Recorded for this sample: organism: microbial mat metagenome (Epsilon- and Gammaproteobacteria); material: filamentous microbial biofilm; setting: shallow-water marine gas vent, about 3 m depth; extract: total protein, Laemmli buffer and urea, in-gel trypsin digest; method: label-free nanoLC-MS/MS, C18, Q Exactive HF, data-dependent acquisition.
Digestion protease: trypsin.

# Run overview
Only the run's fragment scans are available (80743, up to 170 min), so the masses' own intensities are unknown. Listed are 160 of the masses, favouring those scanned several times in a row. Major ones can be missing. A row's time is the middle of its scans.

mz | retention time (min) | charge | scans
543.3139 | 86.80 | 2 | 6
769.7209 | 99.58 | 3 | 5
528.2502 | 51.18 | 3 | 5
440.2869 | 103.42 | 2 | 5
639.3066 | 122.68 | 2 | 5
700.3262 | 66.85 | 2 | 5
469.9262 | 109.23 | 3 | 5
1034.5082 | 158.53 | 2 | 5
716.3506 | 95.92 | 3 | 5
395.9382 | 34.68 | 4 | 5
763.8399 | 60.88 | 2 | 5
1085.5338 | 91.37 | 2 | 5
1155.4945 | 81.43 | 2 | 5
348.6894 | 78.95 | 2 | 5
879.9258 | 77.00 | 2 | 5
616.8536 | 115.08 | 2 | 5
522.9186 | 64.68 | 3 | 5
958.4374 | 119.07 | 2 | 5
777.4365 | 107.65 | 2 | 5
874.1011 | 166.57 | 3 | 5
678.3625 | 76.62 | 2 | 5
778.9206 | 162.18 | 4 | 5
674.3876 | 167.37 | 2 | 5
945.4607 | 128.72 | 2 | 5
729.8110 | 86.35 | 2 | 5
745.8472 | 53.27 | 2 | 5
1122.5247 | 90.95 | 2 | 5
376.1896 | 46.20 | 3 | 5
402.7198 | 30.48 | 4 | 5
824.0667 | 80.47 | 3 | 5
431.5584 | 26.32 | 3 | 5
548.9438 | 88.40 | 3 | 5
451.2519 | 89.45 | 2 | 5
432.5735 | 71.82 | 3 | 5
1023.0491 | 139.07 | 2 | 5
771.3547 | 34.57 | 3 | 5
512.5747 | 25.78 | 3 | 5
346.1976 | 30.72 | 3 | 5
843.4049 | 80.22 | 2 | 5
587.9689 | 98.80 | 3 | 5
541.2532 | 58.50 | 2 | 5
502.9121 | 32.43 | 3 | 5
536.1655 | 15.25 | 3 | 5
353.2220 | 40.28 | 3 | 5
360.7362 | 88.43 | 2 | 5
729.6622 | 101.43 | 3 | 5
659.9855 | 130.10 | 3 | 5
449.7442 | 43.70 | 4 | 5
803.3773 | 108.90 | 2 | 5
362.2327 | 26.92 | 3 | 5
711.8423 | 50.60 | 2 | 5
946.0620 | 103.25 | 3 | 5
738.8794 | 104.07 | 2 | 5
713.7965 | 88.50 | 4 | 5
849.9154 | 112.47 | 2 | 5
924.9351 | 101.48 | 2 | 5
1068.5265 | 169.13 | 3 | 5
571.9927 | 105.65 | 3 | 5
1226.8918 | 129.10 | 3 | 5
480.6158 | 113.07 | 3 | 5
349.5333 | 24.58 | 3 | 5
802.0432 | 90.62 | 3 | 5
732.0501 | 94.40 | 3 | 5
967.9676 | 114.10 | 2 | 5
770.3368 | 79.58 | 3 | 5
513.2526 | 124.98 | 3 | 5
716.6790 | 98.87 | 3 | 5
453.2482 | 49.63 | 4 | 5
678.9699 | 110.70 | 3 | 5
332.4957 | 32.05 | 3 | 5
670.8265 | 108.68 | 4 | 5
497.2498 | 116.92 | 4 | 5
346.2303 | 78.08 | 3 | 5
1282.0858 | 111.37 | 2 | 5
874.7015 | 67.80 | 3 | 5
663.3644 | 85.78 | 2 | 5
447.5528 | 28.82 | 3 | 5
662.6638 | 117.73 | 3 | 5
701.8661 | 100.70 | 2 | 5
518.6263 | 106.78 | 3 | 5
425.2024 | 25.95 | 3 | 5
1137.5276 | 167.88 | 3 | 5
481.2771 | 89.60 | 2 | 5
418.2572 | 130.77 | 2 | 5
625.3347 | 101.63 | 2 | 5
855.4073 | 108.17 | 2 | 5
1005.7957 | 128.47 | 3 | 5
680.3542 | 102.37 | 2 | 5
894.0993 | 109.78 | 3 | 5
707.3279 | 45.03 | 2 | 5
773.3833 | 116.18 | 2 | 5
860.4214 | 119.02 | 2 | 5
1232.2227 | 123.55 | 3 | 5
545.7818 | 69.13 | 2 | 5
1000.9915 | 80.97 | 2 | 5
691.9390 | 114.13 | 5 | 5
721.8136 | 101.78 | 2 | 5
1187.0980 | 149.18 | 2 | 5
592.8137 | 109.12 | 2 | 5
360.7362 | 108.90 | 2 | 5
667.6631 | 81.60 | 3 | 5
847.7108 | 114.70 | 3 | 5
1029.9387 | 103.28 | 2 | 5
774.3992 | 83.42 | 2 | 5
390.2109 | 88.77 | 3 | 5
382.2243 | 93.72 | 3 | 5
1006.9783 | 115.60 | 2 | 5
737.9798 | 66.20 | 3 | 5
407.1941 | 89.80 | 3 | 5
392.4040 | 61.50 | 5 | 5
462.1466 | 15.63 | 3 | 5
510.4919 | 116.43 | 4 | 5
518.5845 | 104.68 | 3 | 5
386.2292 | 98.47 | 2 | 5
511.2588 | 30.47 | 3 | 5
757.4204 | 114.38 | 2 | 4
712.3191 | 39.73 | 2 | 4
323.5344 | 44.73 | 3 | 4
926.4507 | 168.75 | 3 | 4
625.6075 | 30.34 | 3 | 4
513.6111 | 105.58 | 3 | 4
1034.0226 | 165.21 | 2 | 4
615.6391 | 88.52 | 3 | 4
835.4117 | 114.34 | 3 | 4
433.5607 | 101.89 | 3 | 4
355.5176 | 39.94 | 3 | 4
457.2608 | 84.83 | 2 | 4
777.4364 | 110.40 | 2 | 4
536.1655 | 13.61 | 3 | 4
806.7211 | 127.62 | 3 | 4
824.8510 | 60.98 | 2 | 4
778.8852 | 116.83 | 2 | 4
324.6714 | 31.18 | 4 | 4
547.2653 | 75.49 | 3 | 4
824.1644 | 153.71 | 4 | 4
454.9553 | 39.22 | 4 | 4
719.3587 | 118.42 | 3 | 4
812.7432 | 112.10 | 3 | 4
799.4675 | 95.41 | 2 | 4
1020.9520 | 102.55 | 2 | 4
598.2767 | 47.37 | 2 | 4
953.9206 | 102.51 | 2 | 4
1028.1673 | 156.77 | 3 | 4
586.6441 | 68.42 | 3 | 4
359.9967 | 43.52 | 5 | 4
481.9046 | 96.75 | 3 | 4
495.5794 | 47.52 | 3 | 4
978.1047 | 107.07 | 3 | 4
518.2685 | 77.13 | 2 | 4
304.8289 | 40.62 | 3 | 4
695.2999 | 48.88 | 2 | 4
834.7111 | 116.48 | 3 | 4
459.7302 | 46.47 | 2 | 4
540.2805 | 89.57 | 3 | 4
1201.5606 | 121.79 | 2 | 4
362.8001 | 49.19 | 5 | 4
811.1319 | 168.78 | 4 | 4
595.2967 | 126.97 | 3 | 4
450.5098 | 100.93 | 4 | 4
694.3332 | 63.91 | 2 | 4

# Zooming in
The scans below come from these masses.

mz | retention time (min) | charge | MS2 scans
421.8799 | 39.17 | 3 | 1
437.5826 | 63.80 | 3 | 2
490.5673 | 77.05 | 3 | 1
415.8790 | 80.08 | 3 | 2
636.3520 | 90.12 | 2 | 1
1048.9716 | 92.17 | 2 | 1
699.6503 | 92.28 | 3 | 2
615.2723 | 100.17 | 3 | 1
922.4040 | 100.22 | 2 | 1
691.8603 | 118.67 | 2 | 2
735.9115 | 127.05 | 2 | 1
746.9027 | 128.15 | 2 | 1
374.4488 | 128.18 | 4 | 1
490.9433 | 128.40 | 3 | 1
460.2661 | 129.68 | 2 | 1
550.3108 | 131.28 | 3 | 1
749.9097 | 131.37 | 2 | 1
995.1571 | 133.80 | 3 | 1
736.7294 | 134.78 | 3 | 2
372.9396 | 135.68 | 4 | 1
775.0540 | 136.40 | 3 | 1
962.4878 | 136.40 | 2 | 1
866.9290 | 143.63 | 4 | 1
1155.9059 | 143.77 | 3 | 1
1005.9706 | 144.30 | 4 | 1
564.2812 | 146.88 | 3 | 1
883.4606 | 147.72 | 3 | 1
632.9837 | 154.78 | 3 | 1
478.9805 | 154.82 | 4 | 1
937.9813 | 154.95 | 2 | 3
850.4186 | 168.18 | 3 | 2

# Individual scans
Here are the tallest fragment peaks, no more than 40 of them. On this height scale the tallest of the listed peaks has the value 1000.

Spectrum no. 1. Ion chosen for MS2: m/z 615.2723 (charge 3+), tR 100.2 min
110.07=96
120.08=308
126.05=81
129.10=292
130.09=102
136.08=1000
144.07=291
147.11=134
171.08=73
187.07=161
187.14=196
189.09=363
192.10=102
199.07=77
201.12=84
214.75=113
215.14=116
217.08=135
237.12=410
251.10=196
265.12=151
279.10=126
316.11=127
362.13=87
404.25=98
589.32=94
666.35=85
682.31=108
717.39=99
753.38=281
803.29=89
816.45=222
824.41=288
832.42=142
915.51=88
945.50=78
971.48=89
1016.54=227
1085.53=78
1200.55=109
Match: DTYTYDNFASFDKEK
Confidence: firm
Other possibilities: none in contention
Peak assignments: 147.11 y1+; 404.25 y3+; 666.35 y5+; 753.38 y6+; 824.41 y7+; 971.48 y8+; 1085.53 y9+; 1200.55 y10+; 682.31 y11++; 217.08 b2+; 129.10 y1-H2O+; 130.09 y1-NH3+; 199.07 b2-H2O+; 362.13 b3-H2O+; 189.09 a2+; 237.12 internal TY-CO; 251.10 internal YD-CO; 265.12 internal TY; 279.10 internal YD; 120.08 immonium F; 136.08 immonium Y

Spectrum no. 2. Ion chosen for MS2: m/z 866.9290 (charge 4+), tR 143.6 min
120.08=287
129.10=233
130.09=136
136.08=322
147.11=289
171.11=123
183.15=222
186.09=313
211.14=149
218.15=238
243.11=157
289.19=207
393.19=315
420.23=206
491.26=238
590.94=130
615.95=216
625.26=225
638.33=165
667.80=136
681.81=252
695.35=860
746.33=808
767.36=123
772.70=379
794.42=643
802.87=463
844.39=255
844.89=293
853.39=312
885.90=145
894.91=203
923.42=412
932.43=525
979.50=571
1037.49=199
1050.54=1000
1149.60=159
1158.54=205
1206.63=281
Match: TPGHPEYGHTDGVEITTGPLGQGIANAVGFAMAAK
Confidence: good
Other possibilities: none in contention
Peak assignments: 147.11 y1+; 218.15 y2+; 289.19 y3+; 420.23 y4+; 491.26 y5+; 638.33 y6+; 695.35 y7+; 794.42 y8+; 979.50 y10+; 1050.54 y11+; 393.19 b4+; 625.26 b12++; 129.10 y1-H2O+; 130.09 y1-NH3+; 171.11 a2+; 183.15 internal PL-CO; 186.09 internal GQ; 211.14 internal PL; 243.11 internal GQG; 120.08 immonium F; 136.08 immonium Y

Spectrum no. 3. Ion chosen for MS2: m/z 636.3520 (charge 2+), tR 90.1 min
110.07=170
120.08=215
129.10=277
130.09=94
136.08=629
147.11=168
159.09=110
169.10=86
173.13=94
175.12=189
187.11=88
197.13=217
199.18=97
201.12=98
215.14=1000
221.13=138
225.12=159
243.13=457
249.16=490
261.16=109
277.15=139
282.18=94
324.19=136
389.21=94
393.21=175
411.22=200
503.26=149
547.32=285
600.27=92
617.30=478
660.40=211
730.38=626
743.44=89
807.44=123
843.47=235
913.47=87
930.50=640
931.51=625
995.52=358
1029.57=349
Match: EIVSLLNNQGGK
Confidence: firm
Other possibilities: none in contention
Peak assignments: 147.11 y1+; 261.16 y3+; 389.21 y4+; 503.26 y5+; 617.30 y6+; 730.38 y7+; 843.47 y8+; 930.50 y9+; 1029.57 y10+; 243.13 b2+; 129.10 y1-H2O+; 130.09 y1-NH3+; 187.11 y2-NH3+; 600.27 y6-NH3+; 913.47 y9-NH3+; 225.12 b2-H2O+; 324.19 b3-H2O+; 411.22 b4-H2O+; 215.14 a2+; 173.13 internal SL-CO; 201.12 internal SL

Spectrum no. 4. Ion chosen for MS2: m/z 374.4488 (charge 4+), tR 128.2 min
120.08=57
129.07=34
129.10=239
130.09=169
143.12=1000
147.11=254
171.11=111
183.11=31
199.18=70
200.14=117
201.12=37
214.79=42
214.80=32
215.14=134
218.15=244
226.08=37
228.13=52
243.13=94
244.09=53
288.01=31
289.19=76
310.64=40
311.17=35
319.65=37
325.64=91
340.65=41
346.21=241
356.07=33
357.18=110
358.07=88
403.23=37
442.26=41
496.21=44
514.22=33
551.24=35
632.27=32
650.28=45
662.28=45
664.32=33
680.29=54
Match: GILENIIPSSTGAAK with an aluminium ion in place of three protons (+23.958 Da); the site is not settled
Confidence: good
Other possibilities: none in contention
Peak assignments: 147.11 y1+; 218.15 y2+; 289.19 y3+; 346.21 y4+; 171.11 b2+; 551.24 b5+; 664.32 b6+; 129.10 y1-H2O+; 130.09 y1-NH3+; 200.14 y2-H2O+; 201.12 y2-NH3+; 143.12 a2+; 129.07 internal GA; 228.13 internal NI

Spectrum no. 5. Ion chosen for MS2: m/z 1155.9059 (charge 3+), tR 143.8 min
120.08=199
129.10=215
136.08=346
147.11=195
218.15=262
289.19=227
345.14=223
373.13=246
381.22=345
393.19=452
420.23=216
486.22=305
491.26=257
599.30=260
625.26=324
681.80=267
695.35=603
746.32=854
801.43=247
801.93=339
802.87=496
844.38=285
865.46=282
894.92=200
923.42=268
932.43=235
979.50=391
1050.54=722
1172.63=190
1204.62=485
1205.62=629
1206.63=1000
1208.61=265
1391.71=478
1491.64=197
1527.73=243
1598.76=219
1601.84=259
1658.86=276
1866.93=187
Match: TPGHPEYGHTDGVEITTGPLGQGIANAVGFAMAAK with an M+1 precursor
Confidence: good
Other possibilities: none in contention
Peak assignments: 147.11 y1+; 218.15 y2+; 289.19 y3+; 420.23 y4+; 491.26 y5+; 695.35 y7+; 865.46 y9+; 979.50 y10+; 1050.54 y11+; 393.19 b4+; 625.26 b12++; 129.10 y1-H2O+; 120.08 immonium F; 136.08 immonium Y

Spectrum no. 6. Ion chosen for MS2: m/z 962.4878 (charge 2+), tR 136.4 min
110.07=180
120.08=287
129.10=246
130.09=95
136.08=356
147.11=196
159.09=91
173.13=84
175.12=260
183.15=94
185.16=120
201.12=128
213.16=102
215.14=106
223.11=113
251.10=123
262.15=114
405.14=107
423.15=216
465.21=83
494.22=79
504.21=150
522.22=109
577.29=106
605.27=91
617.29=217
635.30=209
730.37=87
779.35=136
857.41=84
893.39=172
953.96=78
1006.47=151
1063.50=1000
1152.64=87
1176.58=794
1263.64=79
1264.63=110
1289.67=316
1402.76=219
Match: SYGDVLILGLNSDESVSR
Confidence: firm
Other possibilities: none in contention
Peak assignments: 175.12 y1+; 262.15 y2+; 577.29 y5+; 779.35 y7+; 893.39 y8+; 1006.47 y9+; 1063.50 y10+; 1176.58 y11+; 1289.67 y12+; 1402.76 y13+; 251.10 b2+; 423.15 b4+; 522.22 b5+; 635.30 b6+; 405.14 b4-H2O+; 504.21 b5-H2O+; 617.29 b6-H2O+; 730.37 b7-H2O+; 223.11 a2+; 494.22 a5+; 953.96 prec-NH3++; 185.16 internal VL-CO; 213.16 internal VL; 136.08 immonium Y

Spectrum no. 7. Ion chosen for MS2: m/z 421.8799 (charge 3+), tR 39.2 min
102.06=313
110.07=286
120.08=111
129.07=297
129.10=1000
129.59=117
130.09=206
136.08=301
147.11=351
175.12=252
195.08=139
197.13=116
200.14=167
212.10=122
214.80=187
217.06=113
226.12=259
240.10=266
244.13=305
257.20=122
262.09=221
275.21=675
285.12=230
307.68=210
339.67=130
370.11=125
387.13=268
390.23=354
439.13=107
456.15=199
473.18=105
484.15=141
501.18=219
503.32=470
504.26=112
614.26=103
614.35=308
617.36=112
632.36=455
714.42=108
Match: EQM(+15.99)NIEIDKK
Confidence: firm
Other possibilities: none in contention
Peak assignments: 147.11 y1+; 275.21 y2+; 390.23 y3+; 503.32 y4+; 632.36 y5+; 129.10 y1-H2O+; 130.09 y1-NH3+; 257.20 y2-H2O+; 129.59 y2-NH3++; 614.35 y5-H2O+; 307.68 y5-H2O++; 240.10 b2-H2O+; 387.13 b3-H2O+; 501.18 b4-H2O+; 614.26 b5-H2O+; 102.06 a1+; 244.13 internal DK; 262.09 internal M(+15.99)N

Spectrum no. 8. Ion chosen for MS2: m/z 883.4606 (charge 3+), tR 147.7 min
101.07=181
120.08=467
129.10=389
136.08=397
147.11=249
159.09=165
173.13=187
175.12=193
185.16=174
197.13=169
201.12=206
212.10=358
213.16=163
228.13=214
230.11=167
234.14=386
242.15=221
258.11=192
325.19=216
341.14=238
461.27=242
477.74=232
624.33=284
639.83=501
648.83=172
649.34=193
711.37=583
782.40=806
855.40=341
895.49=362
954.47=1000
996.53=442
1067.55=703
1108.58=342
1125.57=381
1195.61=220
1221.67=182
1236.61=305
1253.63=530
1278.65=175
Match: IGMLHSSEVIQTVQETLASYNISK
Confidence: firm
Other possibilities: none in contention
Peak assignments: 147.11 y1+; 234.14 y2+; 461.27 y4+; 624.33 y5+; 711.37 y6+; 782.40 y7+; 895.49 y8+; 996.53 y9+; 1125.57 y10+; 1253.63 y11+; 855.40 b8+; 954.47 b9+; 477.74 b9++; 1067.55 b10+; 1195.61 b11+; 648.83 b12++; 129.10 y1-H2O+; 1236.61 y11-NH3+; 1278.65 b12-H2O+; 639.83 b12-H2O++; 173.13 internal TV-CO; 185.16 internal VI-CO; 201.12 internal TV; 212.10 internal QT-H2O; 213.16 internal VI; 228.13 internal VQ; 230.11 internal QT; 242.15 internal IQ; 258.11 internal QE; 101.07 immonium Q; 136.08 immonium Y; 649.34 b12++ isotope

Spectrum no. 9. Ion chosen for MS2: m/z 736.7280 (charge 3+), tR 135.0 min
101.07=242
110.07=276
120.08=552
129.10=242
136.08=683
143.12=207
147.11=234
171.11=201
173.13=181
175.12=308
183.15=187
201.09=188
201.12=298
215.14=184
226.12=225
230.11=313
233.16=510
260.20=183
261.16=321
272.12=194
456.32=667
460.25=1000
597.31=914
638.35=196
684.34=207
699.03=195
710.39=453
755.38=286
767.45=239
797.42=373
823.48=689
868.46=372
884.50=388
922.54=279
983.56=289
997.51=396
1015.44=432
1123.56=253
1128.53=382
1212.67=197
Match: GRDQVAGLLTSIEVNSE(+14.02)HIR
Confidence: speculative
Other possibilities: GRDQVAGLLTSIE(+14.02)VNSEHIR (speculative)
Positional isomers that this scan does not fully resolve.
Peak assignments (best match): 175.12 y1+; 868.46 y7+; 997.51 y8+; 684.34 b7+; 797.42 b8+; 101.07 immonium Q; 110.07 immonium H

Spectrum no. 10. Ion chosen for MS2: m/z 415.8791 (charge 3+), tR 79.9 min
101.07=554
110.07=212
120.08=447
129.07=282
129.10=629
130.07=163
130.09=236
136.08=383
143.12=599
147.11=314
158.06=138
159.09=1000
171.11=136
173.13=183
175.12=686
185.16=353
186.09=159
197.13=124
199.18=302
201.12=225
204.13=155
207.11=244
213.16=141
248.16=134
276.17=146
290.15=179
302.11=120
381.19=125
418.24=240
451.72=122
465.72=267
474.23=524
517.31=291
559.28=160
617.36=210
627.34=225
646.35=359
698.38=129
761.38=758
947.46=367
Match: GAGLWEE(+14.02)AKDR
Confidence: tentative
Other possibilities: GAGLWE(+14.02)EAKDR (tentative)
Positional isomers that this scan does not fully resolve.
Peak assignments (best match): 175.12 y1+; 290.15 y2+; 418.24 y3+; 761.38 y6+; 381.19 y6++; 947.46 y7+; 474.23 y7++; 559.28 y9++; 129.07 b2+; 186.09 b3+; 465.72 y7-NH3++; 101.07 a2+; 143.12 internal GL-CO; 171.11 internal GL; 159.09 immonium W

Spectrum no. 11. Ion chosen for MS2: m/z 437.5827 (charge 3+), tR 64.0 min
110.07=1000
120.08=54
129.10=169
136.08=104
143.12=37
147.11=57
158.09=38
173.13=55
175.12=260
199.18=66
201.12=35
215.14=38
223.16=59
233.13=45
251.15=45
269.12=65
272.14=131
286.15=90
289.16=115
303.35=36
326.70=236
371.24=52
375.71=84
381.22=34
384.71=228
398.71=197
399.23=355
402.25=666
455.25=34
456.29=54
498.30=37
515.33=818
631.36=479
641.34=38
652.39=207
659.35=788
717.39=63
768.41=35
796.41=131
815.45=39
Match: ERLPYHIINR
Confidence: firm
Other possibilities: none in contention
Peak assignments: 175.12 y1+; 289.16 y2+; 402.25 y3+; 515.33 y4+; 652.39 y5+; 326.70 y5++; 815.45 y6+; 286.15 b2+; 399.23 b3+; 659.35 b5+; 796.41 b6+; 398.71 b6++; 455.25 b7++; 158.09 y1-NH3+; 272.14 y2-NH3+; 498.30 y4-NH3+; 269.12 b2-NH3+; 381.22 b3-H2O+; 641.34 b5-H2O+; 371.24 a3+; 631.36 a5+; 768.41 a6+; 223.16 internal HI-CO; 251.15 internal HI; 110.07 immonium H; 136.08 immonium Y

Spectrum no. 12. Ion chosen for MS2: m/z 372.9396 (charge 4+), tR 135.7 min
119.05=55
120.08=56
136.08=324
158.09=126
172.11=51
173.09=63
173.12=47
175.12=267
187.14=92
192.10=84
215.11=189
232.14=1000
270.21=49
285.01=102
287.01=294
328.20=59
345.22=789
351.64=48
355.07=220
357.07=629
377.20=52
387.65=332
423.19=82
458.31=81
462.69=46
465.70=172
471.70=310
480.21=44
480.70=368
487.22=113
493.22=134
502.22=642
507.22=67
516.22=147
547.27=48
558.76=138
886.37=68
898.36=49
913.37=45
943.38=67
Match: YTLAGTEVSALLGR plus a calcium ion in place of two protons (+37.947 Da), site not determined
Confidence: tentative
Other possibilities: none in contention
Peak assignments: 175.12 y1+; 232.14 y2+; 345.22 y3+; 173.12 y3++; 458.31 y4+; 158.09 y1-NH3+; 215.11 y2-NH3+; 328.20 y3-NH3+; 547.27 y11-H2O++; 136.08 immonium Y

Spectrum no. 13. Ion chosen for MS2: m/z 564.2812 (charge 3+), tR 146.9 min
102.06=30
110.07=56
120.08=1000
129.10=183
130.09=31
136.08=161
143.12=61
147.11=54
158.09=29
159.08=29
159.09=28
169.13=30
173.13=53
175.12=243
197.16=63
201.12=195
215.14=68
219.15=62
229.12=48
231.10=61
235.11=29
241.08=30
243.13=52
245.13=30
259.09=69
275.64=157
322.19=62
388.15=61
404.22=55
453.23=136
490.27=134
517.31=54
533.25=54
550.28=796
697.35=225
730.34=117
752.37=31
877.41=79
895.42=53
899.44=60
Match: EEFVKDFVFPMFR
Confidence: firm
Other possibilities: none in contention
Peak assignments: 175.12 y1+; 322.19 y2+; 453.23 y3+; 550.28 y4+; 275.64 y4++; 697.35 y5+; 259.09 b2+; 895.42 b7+; 158.09 y1-NH3+; 533.25 y4-NH3+; 241.08 b2-H2O+; 388.15 b3-H2O+; 730.34 b6-H2O+; 877.41 b7-H2O+; 102.06 a1+; 231.10 a2+; 245.13 internal FP; 490.27 internal FVKD; 120.08 immonium F

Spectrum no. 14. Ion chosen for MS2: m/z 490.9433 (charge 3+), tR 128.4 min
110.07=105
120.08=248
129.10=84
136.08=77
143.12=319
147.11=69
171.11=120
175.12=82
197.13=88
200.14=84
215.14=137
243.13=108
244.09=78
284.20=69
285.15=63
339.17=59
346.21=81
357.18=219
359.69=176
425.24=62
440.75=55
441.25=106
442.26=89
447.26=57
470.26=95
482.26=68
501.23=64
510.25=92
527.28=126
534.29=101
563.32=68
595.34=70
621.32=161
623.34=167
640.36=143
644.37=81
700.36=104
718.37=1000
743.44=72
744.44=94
Relative to scan 4, the neutral mass is about 23.96 Da lighter. Recurring here: scan 4's b2+, y1+ and y4+. Shifted by that mass: that scan's b5+ to 527.28, b6+ to 640.36.
Match: GILENIIPSSTGAAK
Confidence: firm
Other possibilities: none in contention
Peak assignments: 147.11 y1+; 346.21 y4+; 447.26 y5+; 534.29 y6+; 621.32 y7+; 718.37 y8+; 359.69 y8++; 171.11 b2+; 284.20 b3+; 527.28 b5+; 640.36 b6+; 129.10 y1-H2O+; 200.14 y2-H2O+; 700.36 y8-H2O+; 510.25 b5-NH3+; 623.34 b6-NH3+; 143.12 a2+; 215.14 internal LE-CO; 243.13 internal LE; 244.09 internal EN; 339.17 internal LEN-H2O; 357.18 internal LEN; 470.26 internal ILEN; 501.23 internal PSSTGA

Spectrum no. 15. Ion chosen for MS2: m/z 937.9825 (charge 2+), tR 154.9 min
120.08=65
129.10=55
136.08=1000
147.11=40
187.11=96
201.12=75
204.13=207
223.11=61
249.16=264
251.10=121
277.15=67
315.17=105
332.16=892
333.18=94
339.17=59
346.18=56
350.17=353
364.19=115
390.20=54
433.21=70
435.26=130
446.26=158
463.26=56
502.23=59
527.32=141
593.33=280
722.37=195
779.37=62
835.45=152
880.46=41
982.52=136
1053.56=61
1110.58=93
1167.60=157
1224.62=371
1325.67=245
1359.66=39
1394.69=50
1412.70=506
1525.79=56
Match: VSYISTGGGAFLEFLEGK
Confidence: firm
Other possibilities: none in contention
Peak assignments: 147.11 y1+; 204.13 y2+; 333.18 y3+; 446.26 y4+; 593.33 y5+; 722.37 y6+; 835.45 y7+; 982.52 y8+; 1053.56 y9+; 1110.58 y10+; 1167.60 y11+; 1224.62 y12+; 1325.67 y13+; 1412.70 y14+; 1525.79 y15+; 187.11 b2+; 350.17 b3+; 463.26 b4+; 129.10 y1-H2O+; 315.17 y3-H2O+; 1394.69 y14-H2O+; 332.16 b3-H2O+; 435.26 a4+; 201.12 internal IS; 223.11 internal SY-CO; 249.16 internal YI-CO; 251.10 internal SY; 277.15 internal YI; 346.18 internal SYI-H2O; 364.19 internal SYI; 390.20 internal FLE; 120.08 immonium F; 136.08 immonium Y

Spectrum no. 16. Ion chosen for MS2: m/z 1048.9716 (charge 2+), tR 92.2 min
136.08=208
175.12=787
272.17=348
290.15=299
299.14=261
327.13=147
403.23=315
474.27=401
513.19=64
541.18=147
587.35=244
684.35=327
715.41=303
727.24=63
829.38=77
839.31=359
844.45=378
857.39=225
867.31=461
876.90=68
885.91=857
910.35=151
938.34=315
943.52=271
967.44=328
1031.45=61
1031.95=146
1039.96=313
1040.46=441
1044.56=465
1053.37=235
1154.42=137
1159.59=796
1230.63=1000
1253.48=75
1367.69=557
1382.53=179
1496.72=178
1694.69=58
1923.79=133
Match: YYGGC(+57.02)EHADTVEQLAIDR
Confidence: firm
Other possibilities: none in contention
Peak assignments: 175.12 y1+; 290.15 y2+; 403.23 y3+; 474.27 y4+; 587.35 y5+; 715.41 y6+; 844.45 y7+; 943.52 y8+; 1044.56 y9+; 1159.59 y10+; 1230.63 y11+; 1367.69 y12+; 684.35 y12++; 1496.72 y13+; 857.39 y15++; 885.91 y16++; 967.44 y17++; 327.13 b2+; 867.31 b7+; 938.34 b8+; 1053.37 b9+; 1154.42 b10+; 1253.48 b11+; 1382.53 b12+; 876.90 y16-H2O++; 299.14 a2+; 839.31 a7+; 910.35 a8+; 1039.96 prec-H2O++; 1040.46 prec-NH3++; 136.08 immonium Y

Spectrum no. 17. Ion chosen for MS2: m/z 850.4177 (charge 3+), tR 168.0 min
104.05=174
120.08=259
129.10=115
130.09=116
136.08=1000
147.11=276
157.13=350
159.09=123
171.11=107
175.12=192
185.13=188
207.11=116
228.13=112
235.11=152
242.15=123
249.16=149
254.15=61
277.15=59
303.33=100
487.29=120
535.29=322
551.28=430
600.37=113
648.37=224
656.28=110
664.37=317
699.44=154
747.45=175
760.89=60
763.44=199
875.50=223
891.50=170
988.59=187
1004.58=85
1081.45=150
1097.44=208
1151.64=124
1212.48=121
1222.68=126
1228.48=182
Match: AIEGYTEM(+15.99)DAMVAYLQVLGTMVK
Confidence: fair
Other possibilities: AIEGYTEMDAM(+15.99)VAYLQVLGTMVK (speculative)
Positional isomers that this scan does not fully resolve.
Peak assignments (best match): 147.11 y1+; 535.29 y5+; 648.37 y6+; 747.45 y7+; 875.50 y8+; 988.59 y9+; 1151.64 y10+; 1222.68 y11+; 185.13 b2+; 1097.44 b10+; 1228.48 b11+; 129.10 y1-H2O+; 130.09 y1-NH3+; 157.13 a2+; 171.11 internal VA; 207.11 internal AY-CO; 228.13 internal QV; 235.11 internal AY; 242.15 internal LQ; 249.16 internal YL-CO; 277.15 internal YL; 104.05 immonium M; 136.08 immonium Y

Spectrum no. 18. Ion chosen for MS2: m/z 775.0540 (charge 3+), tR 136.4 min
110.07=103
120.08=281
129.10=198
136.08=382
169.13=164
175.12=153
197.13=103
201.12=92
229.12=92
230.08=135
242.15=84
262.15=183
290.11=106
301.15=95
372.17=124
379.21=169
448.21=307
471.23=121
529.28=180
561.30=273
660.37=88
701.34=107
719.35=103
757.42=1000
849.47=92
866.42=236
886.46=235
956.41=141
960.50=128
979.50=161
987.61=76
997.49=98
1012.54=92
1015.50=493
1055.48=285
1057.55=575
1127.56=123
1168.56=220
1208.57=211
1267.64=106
Match: YAHVTFFLN(+0.98)GGVEEPVIGESR with an M+1 precursor
Confidence: good
Other possibilities: none in contention
Peak assignments: 175.12 y1+; 262.15 y2+; 448.21 y4+; 561.30 y5+; 660.37 y6+; 757.42 y7+; 379.21 y7++; 886.46 y8+; 1015.50 y9+; 372.17 b3+; 471.23 b4+; 719.35 b6+; 866.42 b7+; 979.50 b8+; 1208.57 b11+; 997.49 y9-H2O+; 701.34 b6-H2O+; 169.13 internal PV-CO; 197.13 internal PV; 201.12 internal VT; 229.12 internal LN(+0.98); 230.08 internal N(+0.98)GG; 110.07 immonium H; 120.08 immonium F; 136.08 immonium Y

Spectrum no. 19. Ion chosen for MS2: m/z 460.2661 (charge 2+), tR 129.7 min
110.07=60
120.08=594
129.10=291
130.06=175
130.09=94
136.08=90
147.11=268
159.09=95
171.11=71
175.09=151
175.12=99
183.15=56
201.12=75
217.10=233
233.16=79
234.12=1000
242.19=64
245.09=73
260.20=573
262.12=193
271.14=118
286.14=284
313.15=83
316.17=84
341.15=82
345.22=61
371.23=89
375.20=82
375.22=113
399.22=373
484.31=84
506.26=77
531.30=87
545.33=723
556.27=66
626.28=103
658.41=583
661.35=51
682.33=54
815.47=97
Match: not identified

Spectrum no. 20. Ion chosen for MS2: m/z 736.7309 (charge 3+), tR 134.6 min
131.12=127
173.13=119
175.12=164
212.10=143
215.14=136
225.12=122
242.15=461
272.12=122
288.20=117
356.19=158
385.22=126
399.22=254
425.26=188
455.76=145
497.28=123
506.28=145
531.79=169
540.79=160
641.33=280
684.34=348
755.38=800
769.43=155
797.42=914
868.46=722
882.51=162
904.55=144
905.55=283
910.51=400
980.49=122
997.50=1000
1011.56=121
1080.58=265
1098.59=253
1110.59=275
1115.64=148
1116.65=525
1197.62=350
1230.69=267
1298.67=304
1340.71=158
Match: unassigned

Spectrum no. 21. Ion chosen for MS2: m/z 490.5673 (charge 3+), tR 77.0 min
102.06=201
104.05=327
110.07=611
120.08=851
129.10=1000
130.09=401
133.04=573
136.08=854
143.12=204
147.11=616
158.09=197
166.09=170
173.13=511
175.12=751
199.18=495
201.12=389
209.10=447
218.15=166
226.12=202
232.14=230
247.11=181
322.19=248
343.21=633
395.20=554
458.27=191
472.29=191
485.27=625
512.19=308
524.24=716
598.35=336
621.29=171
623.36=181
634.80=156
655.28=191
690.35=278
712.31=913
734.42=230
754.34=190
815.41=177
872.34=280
Match: KGDIALC(+57.02)GMEYGR
Confidence: firm
Other possibilities: none in contention
Peak assignments: 175.12 y1+; 232.14 y2+; 395.20 y3+; 524.24 y4+; 655.28 y5+; 712.31 y6+; 872.34 y7+; 485.27 b5+; 598.35 b6+; 815.41 b8+; 158.09 y1-NH3+; 102.06 immonium E; 104.05 immonium M; 133.04 immonium C(cam); 136.08 immonium Y

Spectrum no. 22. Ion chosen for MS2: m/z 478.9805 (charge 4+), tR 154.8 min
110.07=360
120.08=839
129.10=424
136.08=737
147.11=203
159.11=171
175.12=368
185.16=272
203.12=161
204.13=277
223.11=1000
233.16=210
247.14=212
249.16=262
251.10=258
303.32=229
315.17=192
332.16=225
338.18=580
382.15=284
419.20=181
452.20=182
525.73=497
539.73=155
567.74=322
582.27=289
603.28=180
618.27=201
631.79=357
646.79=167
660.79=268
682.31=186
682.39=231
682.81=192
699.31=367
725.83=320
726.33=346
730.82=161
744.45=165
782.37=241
Match: VSYISTGGGAFLEFLEGK with a calcium ion in place of two protons (+37.947 Da); the site is not settled
Confidence: tentative
Other possibilities: none in contention
Peak assignments: 147.11 y1+; 204.13 y2+; 603.28 y11++; 631.79 y12++; 682.31 y13++; 725.83 y14++; 782.37 y15++; 129.10 y1-H2O+; 315.17 y3-H2O+; 332.16 b3-H2O+; 159.11 a2+; 120.08 immonium F; 136.08 immonium Y; 682.81 y13++ isotope; 726.33 y14++ isotope

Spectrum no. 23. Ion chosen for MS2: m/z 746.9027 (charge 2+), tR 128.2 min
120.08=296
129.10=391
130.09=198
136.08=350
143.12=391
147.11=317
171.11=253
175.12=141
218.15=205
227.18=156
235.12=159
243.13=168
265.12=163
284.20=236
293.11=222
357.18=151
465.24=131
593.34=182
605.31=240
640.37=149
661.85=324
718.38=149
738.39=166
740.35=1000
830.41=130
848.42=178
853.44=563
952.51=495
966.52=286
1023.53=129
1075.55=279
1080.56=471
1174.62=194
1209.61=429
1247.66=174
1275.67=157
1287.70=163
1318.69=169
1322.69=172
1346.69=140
Match: no confident match

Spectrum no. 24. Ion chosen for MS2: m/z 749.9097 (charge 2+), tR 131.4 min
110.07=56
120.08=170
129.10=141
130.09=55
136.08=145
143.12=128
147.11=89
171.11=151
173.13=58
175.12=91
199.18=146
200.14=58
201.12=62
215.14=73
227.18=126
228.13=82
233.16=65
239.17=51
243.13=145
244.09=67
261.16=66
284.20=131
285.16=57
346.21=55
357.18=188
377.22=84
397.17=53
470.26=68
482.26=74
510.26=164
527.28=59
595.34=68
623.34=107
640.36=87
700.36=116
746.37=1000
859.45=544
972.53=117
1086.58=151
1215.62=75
Match: GILENIIPS(+27.99)STGAAK
Confidence: speculative
Other possibilities: GILENIIPSS(+27.99)TGAAK (speculative); GILENIIPSST(+27.99)GAAK (speculative)
Positional isomers that this scan does not fully resolve.
Peak assignments (best match): 147.11 y1+; 346.21 y4+; 746.37 y8+; 859.45 y9+; 972.53 y10+; 1086.58 y11+; 1215.62 y12+; 171.11 b2+; 284.20 b3+; 527.28 b5+; 640.36 b6+; 129.10 y1-H2O+; 130.09 y1-NH3+; 200.14 y2-H2O+; 201.12 y2-NH3+; 510.26 b5-NH3+; 623.34 b6-NH3+; 143.12 a2+; 199.18 internal IL-CO; 215.14 internal LE-CO; 227.18 internal IL; 228.13 internal NI; 243.13 internal LE; 244.09 internal EN; 357.18 internal LEN; 470.26 internal ILEN

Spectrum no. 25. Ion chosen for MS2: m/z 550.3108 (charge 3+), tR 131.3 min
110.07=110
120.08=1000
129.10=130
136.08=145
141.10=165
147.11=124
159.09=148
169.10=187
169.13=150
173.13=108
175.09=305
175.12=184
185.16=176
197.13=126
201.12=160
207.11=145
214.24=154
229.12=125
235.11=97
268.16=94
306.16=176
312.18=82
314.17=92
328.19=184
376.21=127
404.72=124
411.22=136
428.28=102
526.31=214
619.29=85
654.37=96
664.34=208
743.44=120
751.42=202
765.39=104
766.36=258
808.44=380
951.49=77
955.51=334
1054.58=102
Match: APIVDVVFGPQTLHR
Confidence: firm
Other possibilities: none in contention
Peak assignments: 175.12 y1+; 312.18 y2+; 526.31 y4+; 654.37 y5+; 751.42 y6+; 376.21 y6++; 808.44 y7+; 404.72 y7++; 955.51 y8+; 1054.58 y9+; 169.10 b2+; 141.10 a2+; 314.17 internal VDV; 328.19 internal IVD; 110.07 immonium H; 120.08 immonium F

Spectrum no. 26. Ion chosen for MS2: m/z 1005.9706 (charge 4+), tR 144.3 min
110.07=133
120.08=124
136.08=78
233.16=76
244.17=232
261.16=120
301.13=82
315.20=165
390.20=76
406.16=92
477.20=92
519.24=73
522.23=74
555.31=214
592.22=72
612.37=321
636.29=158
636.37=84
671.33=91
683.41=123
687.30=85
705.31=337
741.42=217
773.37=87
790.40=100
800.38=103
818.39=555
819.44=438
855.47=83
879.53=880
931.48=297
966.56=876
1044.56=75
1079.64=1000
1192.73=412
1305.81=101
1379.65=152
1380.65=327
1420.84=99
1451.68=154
Match: HYFDEIHTIDILDC(+57.02)NAGDHGYPFATNFNPEINLR with an M+2 precursor
Confidence: tentative
Other possibilities: none in contention
Peak assignments: 741.42 y6+; 855.47 y7+; 301.13 b2+; 522.23 b8++; 636.29 b10++; 110.07 immonium H; 120.08 immonium F; 136.08 immonium Y

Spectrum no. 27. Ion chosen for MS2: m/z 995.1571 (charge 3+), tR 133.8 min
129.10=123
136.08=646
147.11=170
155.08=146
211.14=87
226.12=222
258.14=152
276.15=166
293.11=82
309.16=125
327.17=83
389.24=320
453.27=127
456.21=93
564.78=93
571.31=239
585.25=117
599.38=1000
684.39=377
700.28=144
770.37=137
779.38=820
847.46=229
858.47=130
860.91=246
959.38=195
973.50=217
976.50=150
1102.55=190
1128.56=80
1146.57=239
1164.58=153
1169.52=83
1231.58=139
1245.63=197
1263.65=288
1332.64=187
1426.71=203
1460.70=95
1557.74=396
Match: KDDIVIYESTVYPGATEEDC(+57.02)VPILEK
Confidence: firm
Other possibilities: none in contention
Peak assignments: 147.11 y1+; 276.15 y2+; 389.24 y3+; 599.38 y5+; 858.47 y7+; 973.50 y8+; 1102.55 y9+; 1231.58 y10+; 1332.64 y11+; 1460.70 y13+; 1557.74 y14+; 779.38 y14++; 860.91 y15++; 571.31 b5+; 684.39 b6+; 847.46 b7+; 976.50 b8+; 1164.58 b10+; 1263.65 b11+; 1426.71 b12+; 129.10 y1-H2O+; 258.14 y2-H2O+; 770.37 y14-H2O++; 226.12 b2-H2O+; 1146.57 b10-H2O+; 1245.63 b11-H2O+; 155.08 internal PG; 211.14 internal PI; 293.11 internal YE; 327.17 internal PGAT; 453.27 internal PILE; 456.21 internal PGATE; 585.25 internal PGATEE; 136.08 immonium Y

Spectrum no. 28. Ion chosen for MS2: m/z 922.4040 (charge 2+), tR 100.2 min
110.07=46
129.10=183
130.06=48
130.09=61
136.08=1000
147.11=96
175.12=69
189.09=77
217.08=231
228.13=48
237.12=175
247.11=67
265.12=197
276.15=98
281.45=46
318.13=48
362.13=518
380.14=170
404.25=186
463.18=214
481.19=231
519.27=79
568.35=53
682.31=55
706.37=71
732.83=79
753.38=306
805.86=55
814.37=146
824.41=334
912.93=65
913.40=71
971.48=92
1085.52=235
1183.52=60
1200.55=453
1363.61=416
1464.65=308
Same neutral mass as scan 1, in a different charge state and at about the same time. Shared peaks include that scan's y1+, y3+, y6+, y7+, y8+, y9+, y10+ and y11++.
Match: DTYTYDNFASFDKEK
Confidence: firm
Other possibilities: none in contention
Peak assignments: 147.11 y1+; 276.15 y2+; 404.25 y3+; 519.27 y4+; 753.38 y6+; 824.41 y7+; 971.48 y8+; 1085.52 y9+; 1200.55 y10+; 1363.61 y11+; 682.31 y11++; 1464.65 y12+; 732.83 y12++; 814.37 y13++; 217.08 b2+; 380.14 b3+; 481.19 b4+; 129.10 y1-H2O+; 130.09 y1-NH3+; 1183.52 y10-NH3+; 362.13 b3-H2O+; 463.18 b4-H2O+; 189.09 a2+; 913.40 prec-H2O++; 237.12 internal TY-CO; 247.11 internal TY-H2O; 265.12 internal TY; 136.08 immonium Y

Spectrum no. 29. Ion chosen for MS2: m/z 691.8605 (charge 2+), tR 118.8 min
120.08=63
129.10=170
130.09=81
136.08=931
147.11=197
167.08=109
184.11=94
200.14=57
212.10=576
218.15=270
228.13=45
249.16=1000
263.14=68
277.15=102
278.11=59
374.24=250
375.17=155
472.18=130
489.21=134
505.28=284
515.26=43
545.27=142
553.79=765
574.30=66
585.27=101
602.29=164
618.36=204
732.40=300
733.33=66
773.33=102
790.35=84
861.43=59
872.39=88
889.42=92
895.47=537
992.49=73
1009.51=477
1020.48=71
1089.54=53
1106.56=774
Match: YIPNYNLMGVAK
Confidence: firm
Other possibilities: none in contention
Peak assignments: 147.11 y1+; 218.15 y2+; 374.24 y4+; 505.28 y5+; 618.36 y6+; 732.40 y7+; 895.47 y8+; 1009.51 y9+; 1106.56 y10+; 553.79 y10++; 277.15 b2+; 129.10 y1-H2O+; 130.09 y1-NH3+; 200.14 y2-H2O+; 992.49 y9-NH3+; 1089.54 y10-NH3+; 545.27 y10-NH3++; 249.16 a2+; 184.11 internal PN-CO; 212.10 internal PN; 228.13 internal NL; 278.11 internal NY; 375.17 internal PNY; 489.21 internal PNYN; 602.29 internal PNYNL; 733.33 internal PNYNLM; 136.08 immonium Y

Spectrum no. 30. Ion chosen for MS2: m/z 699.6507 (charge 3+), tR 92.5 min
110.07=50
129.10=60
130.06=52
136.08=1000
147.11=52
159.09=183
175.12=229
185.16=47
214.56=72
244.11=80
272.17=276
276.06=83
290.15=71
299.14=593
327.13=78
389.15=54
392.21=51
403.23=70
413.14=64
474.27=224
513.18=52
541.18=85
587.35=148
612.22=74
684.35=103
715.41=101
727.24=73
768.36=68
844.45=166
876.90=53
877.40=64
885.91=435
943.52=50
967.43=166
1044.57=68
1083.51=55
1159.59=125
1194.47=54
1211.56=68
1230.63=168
Same neutral mass as scan 16, in a different charge state and at about the same time. Recurring here: scan 16's y7+, y8+, y9+, y10+, y11+, y12++, y16++ and y17++.
Match: YYGGC(+57.02)EHADTVEQLAIDR
Confidence: firm
Other possibilities: none in contention
Peak assignments: 175.12 y1+; 290.15 y2+; 403.23 y3+; 474.27 y4+; 587.35 y5+; 715.41 y6+; 844.45 y7+; 943.52 y8+; 1044.57 y9+; 1159.59 y10+; 1230.63 y11+; 684.35 y12++; 885.91 y16++; 967.43 y17++; 327.13 b2+; 876.90 y16-H2O++; 877.40 y16-NH3++; 299.14 a2+; 110.07 immonium H; 136.08 immonium Y

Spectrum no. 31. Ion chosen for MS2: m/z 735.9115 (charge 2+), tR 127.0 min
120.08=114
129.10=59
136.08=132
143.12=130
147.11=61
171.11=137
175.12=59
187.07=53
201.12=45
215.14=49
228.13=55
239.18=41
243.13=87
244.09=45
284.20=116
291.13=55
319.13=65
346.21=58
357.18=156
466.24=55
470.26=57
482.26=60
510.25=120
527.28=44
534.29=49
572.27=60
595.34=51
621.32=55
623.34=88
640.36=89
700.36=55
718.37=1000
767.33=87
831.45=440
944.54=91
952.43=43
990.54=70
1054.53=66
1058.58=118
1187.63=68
Same neutral mass as scan 14, at another charge. Recurring here: that scan's b3+, b5+, b6+, y1+, y4+, y6+, y7+ and y8+.
Match: GILENIIPSSTGAAK
Confidence: firm
Other possibilities: none in contention
Peak assignments: 147.11 y1+; 346.21 y4+; 534.29 y6+; 621.32 y7+; 718.37 y8+; 831.45 y9+; 944.54 y10+; 1058.58 y11+; 1187.63 y12+; 171.11 b2+; 284.20 b3+; 527.28 b5+; 640.36 b6+; 129.10 y1-H2O+; 201.12 y2-NH3+; 700.36 y8-H2O+; 510.25 b5-NH3+; 623.34 b6-NH3+; 143.12 a2+; 215.14 internal LE-CO; 228.13 internal NI; 243.13 internal LE; 244.09 internal EN; 357.18 internal LEN; 470.26 internal ILEN

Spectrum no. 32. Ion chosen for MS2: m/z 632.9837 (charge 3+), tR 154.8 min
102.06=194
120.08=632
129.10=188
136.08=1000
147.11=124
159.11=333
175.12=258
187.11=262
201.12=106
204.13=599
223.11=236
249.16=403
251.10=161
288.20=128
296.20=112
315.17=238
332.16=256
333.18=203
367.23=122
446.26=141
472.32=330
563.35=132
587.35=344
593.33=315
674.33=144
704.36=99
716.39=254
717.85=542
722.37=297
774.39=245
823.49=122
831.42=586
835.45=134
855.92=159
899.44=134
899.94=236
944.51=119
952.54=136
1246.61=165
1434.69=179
Match: no peptide assigned

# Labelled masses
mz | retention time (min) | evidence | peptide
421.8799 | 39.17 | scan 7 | EQM(+15.99)NIEIDKK
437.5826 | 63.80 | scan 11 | ERLPYHIINR
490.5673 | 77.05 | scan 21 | KGDIALC(+57.02)GMEYGR
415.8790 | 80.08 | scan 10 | GAGLWEE(+14.02)AKDR (site uncertain)
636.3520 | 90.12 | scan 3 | EIVSLLNNQGGK
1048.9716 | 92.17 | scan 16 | YYGGC(+57.02)EHADTVEQLAIDR
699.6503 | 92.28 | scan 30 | YYGGC(+57.02)EHADTVEQLAIDR
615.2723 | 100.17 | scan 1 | DTYTYDNFASFDKEK
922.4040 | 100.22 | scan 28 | DTYTYDNFASFDKEK
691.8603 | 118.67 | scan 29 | YIPNYNLMGVAK
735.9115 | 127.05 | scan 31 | GILENIIPSSTGAAK
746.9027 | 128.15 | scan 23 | unassigned
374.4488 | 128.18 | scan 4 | GILENIIPSSTGAAK + an aluminium ion in place of three protons (+23.958 Da) (site open)
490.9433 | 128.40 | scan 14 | GILENIIPSSTGAAK
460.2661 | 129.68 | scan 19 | unassigned
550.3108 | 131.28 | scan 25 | APIVDVVFGPQTLHR
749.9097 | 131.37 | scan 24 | GILENIIPS(+27.99)STGAAK (site uncertain)
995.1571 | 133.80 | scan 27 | KDDIVIYESTVYPGATEEDC(+57.02)VPILEK
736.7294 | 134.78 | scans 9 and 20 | GRDQVAGLLTSIEVNSE(+14.02)HIR (only a guess)
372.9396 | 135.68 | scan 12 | YTLAGTEVSALLGR and a calcium ion in place of two protons (+37.947 Da), position not fixed by the fragments (only a guess)
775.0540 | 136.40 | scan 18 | YAHVTFFLN(+0.98)GGVEEPVIGESR with an M+1 precursor
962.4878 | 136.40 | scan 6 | SYGDVLILGLNSDESVSR
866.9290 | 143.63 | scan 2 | TPGHPEYGHTDGVEITTGPLGQGIANAVGFAMAAK
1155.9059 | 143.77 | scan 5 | TPGHPEYGHTDGVEITTGPLGQGIANAVGFAMAAK with an M+1 precursor
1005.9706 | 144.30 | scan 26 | HYFDEIHTIDILDC(+57.02)NAGDHGYPFATNFNPEINLR with an M+2 precursor (uncertain)
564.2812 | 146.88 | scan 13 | EEFVKDFVFPMFR
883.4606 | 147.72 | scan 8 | IGMLHSSEVIQTVQETLASYNISK
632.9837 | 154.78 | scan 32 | unassigned
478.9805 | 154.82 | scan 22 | VSYISTGGGAFLEFLEGK and a calcium ion in place of two protons (+37.947 Da), position not fixed by the fragments (only a guess)
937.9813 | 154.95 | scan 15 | VSYISTGGGAFLEFLEGK
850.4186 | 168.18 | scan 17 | AIEGYTEM(+15.99)DAMVAYLQVLGTMVK (site uncertain)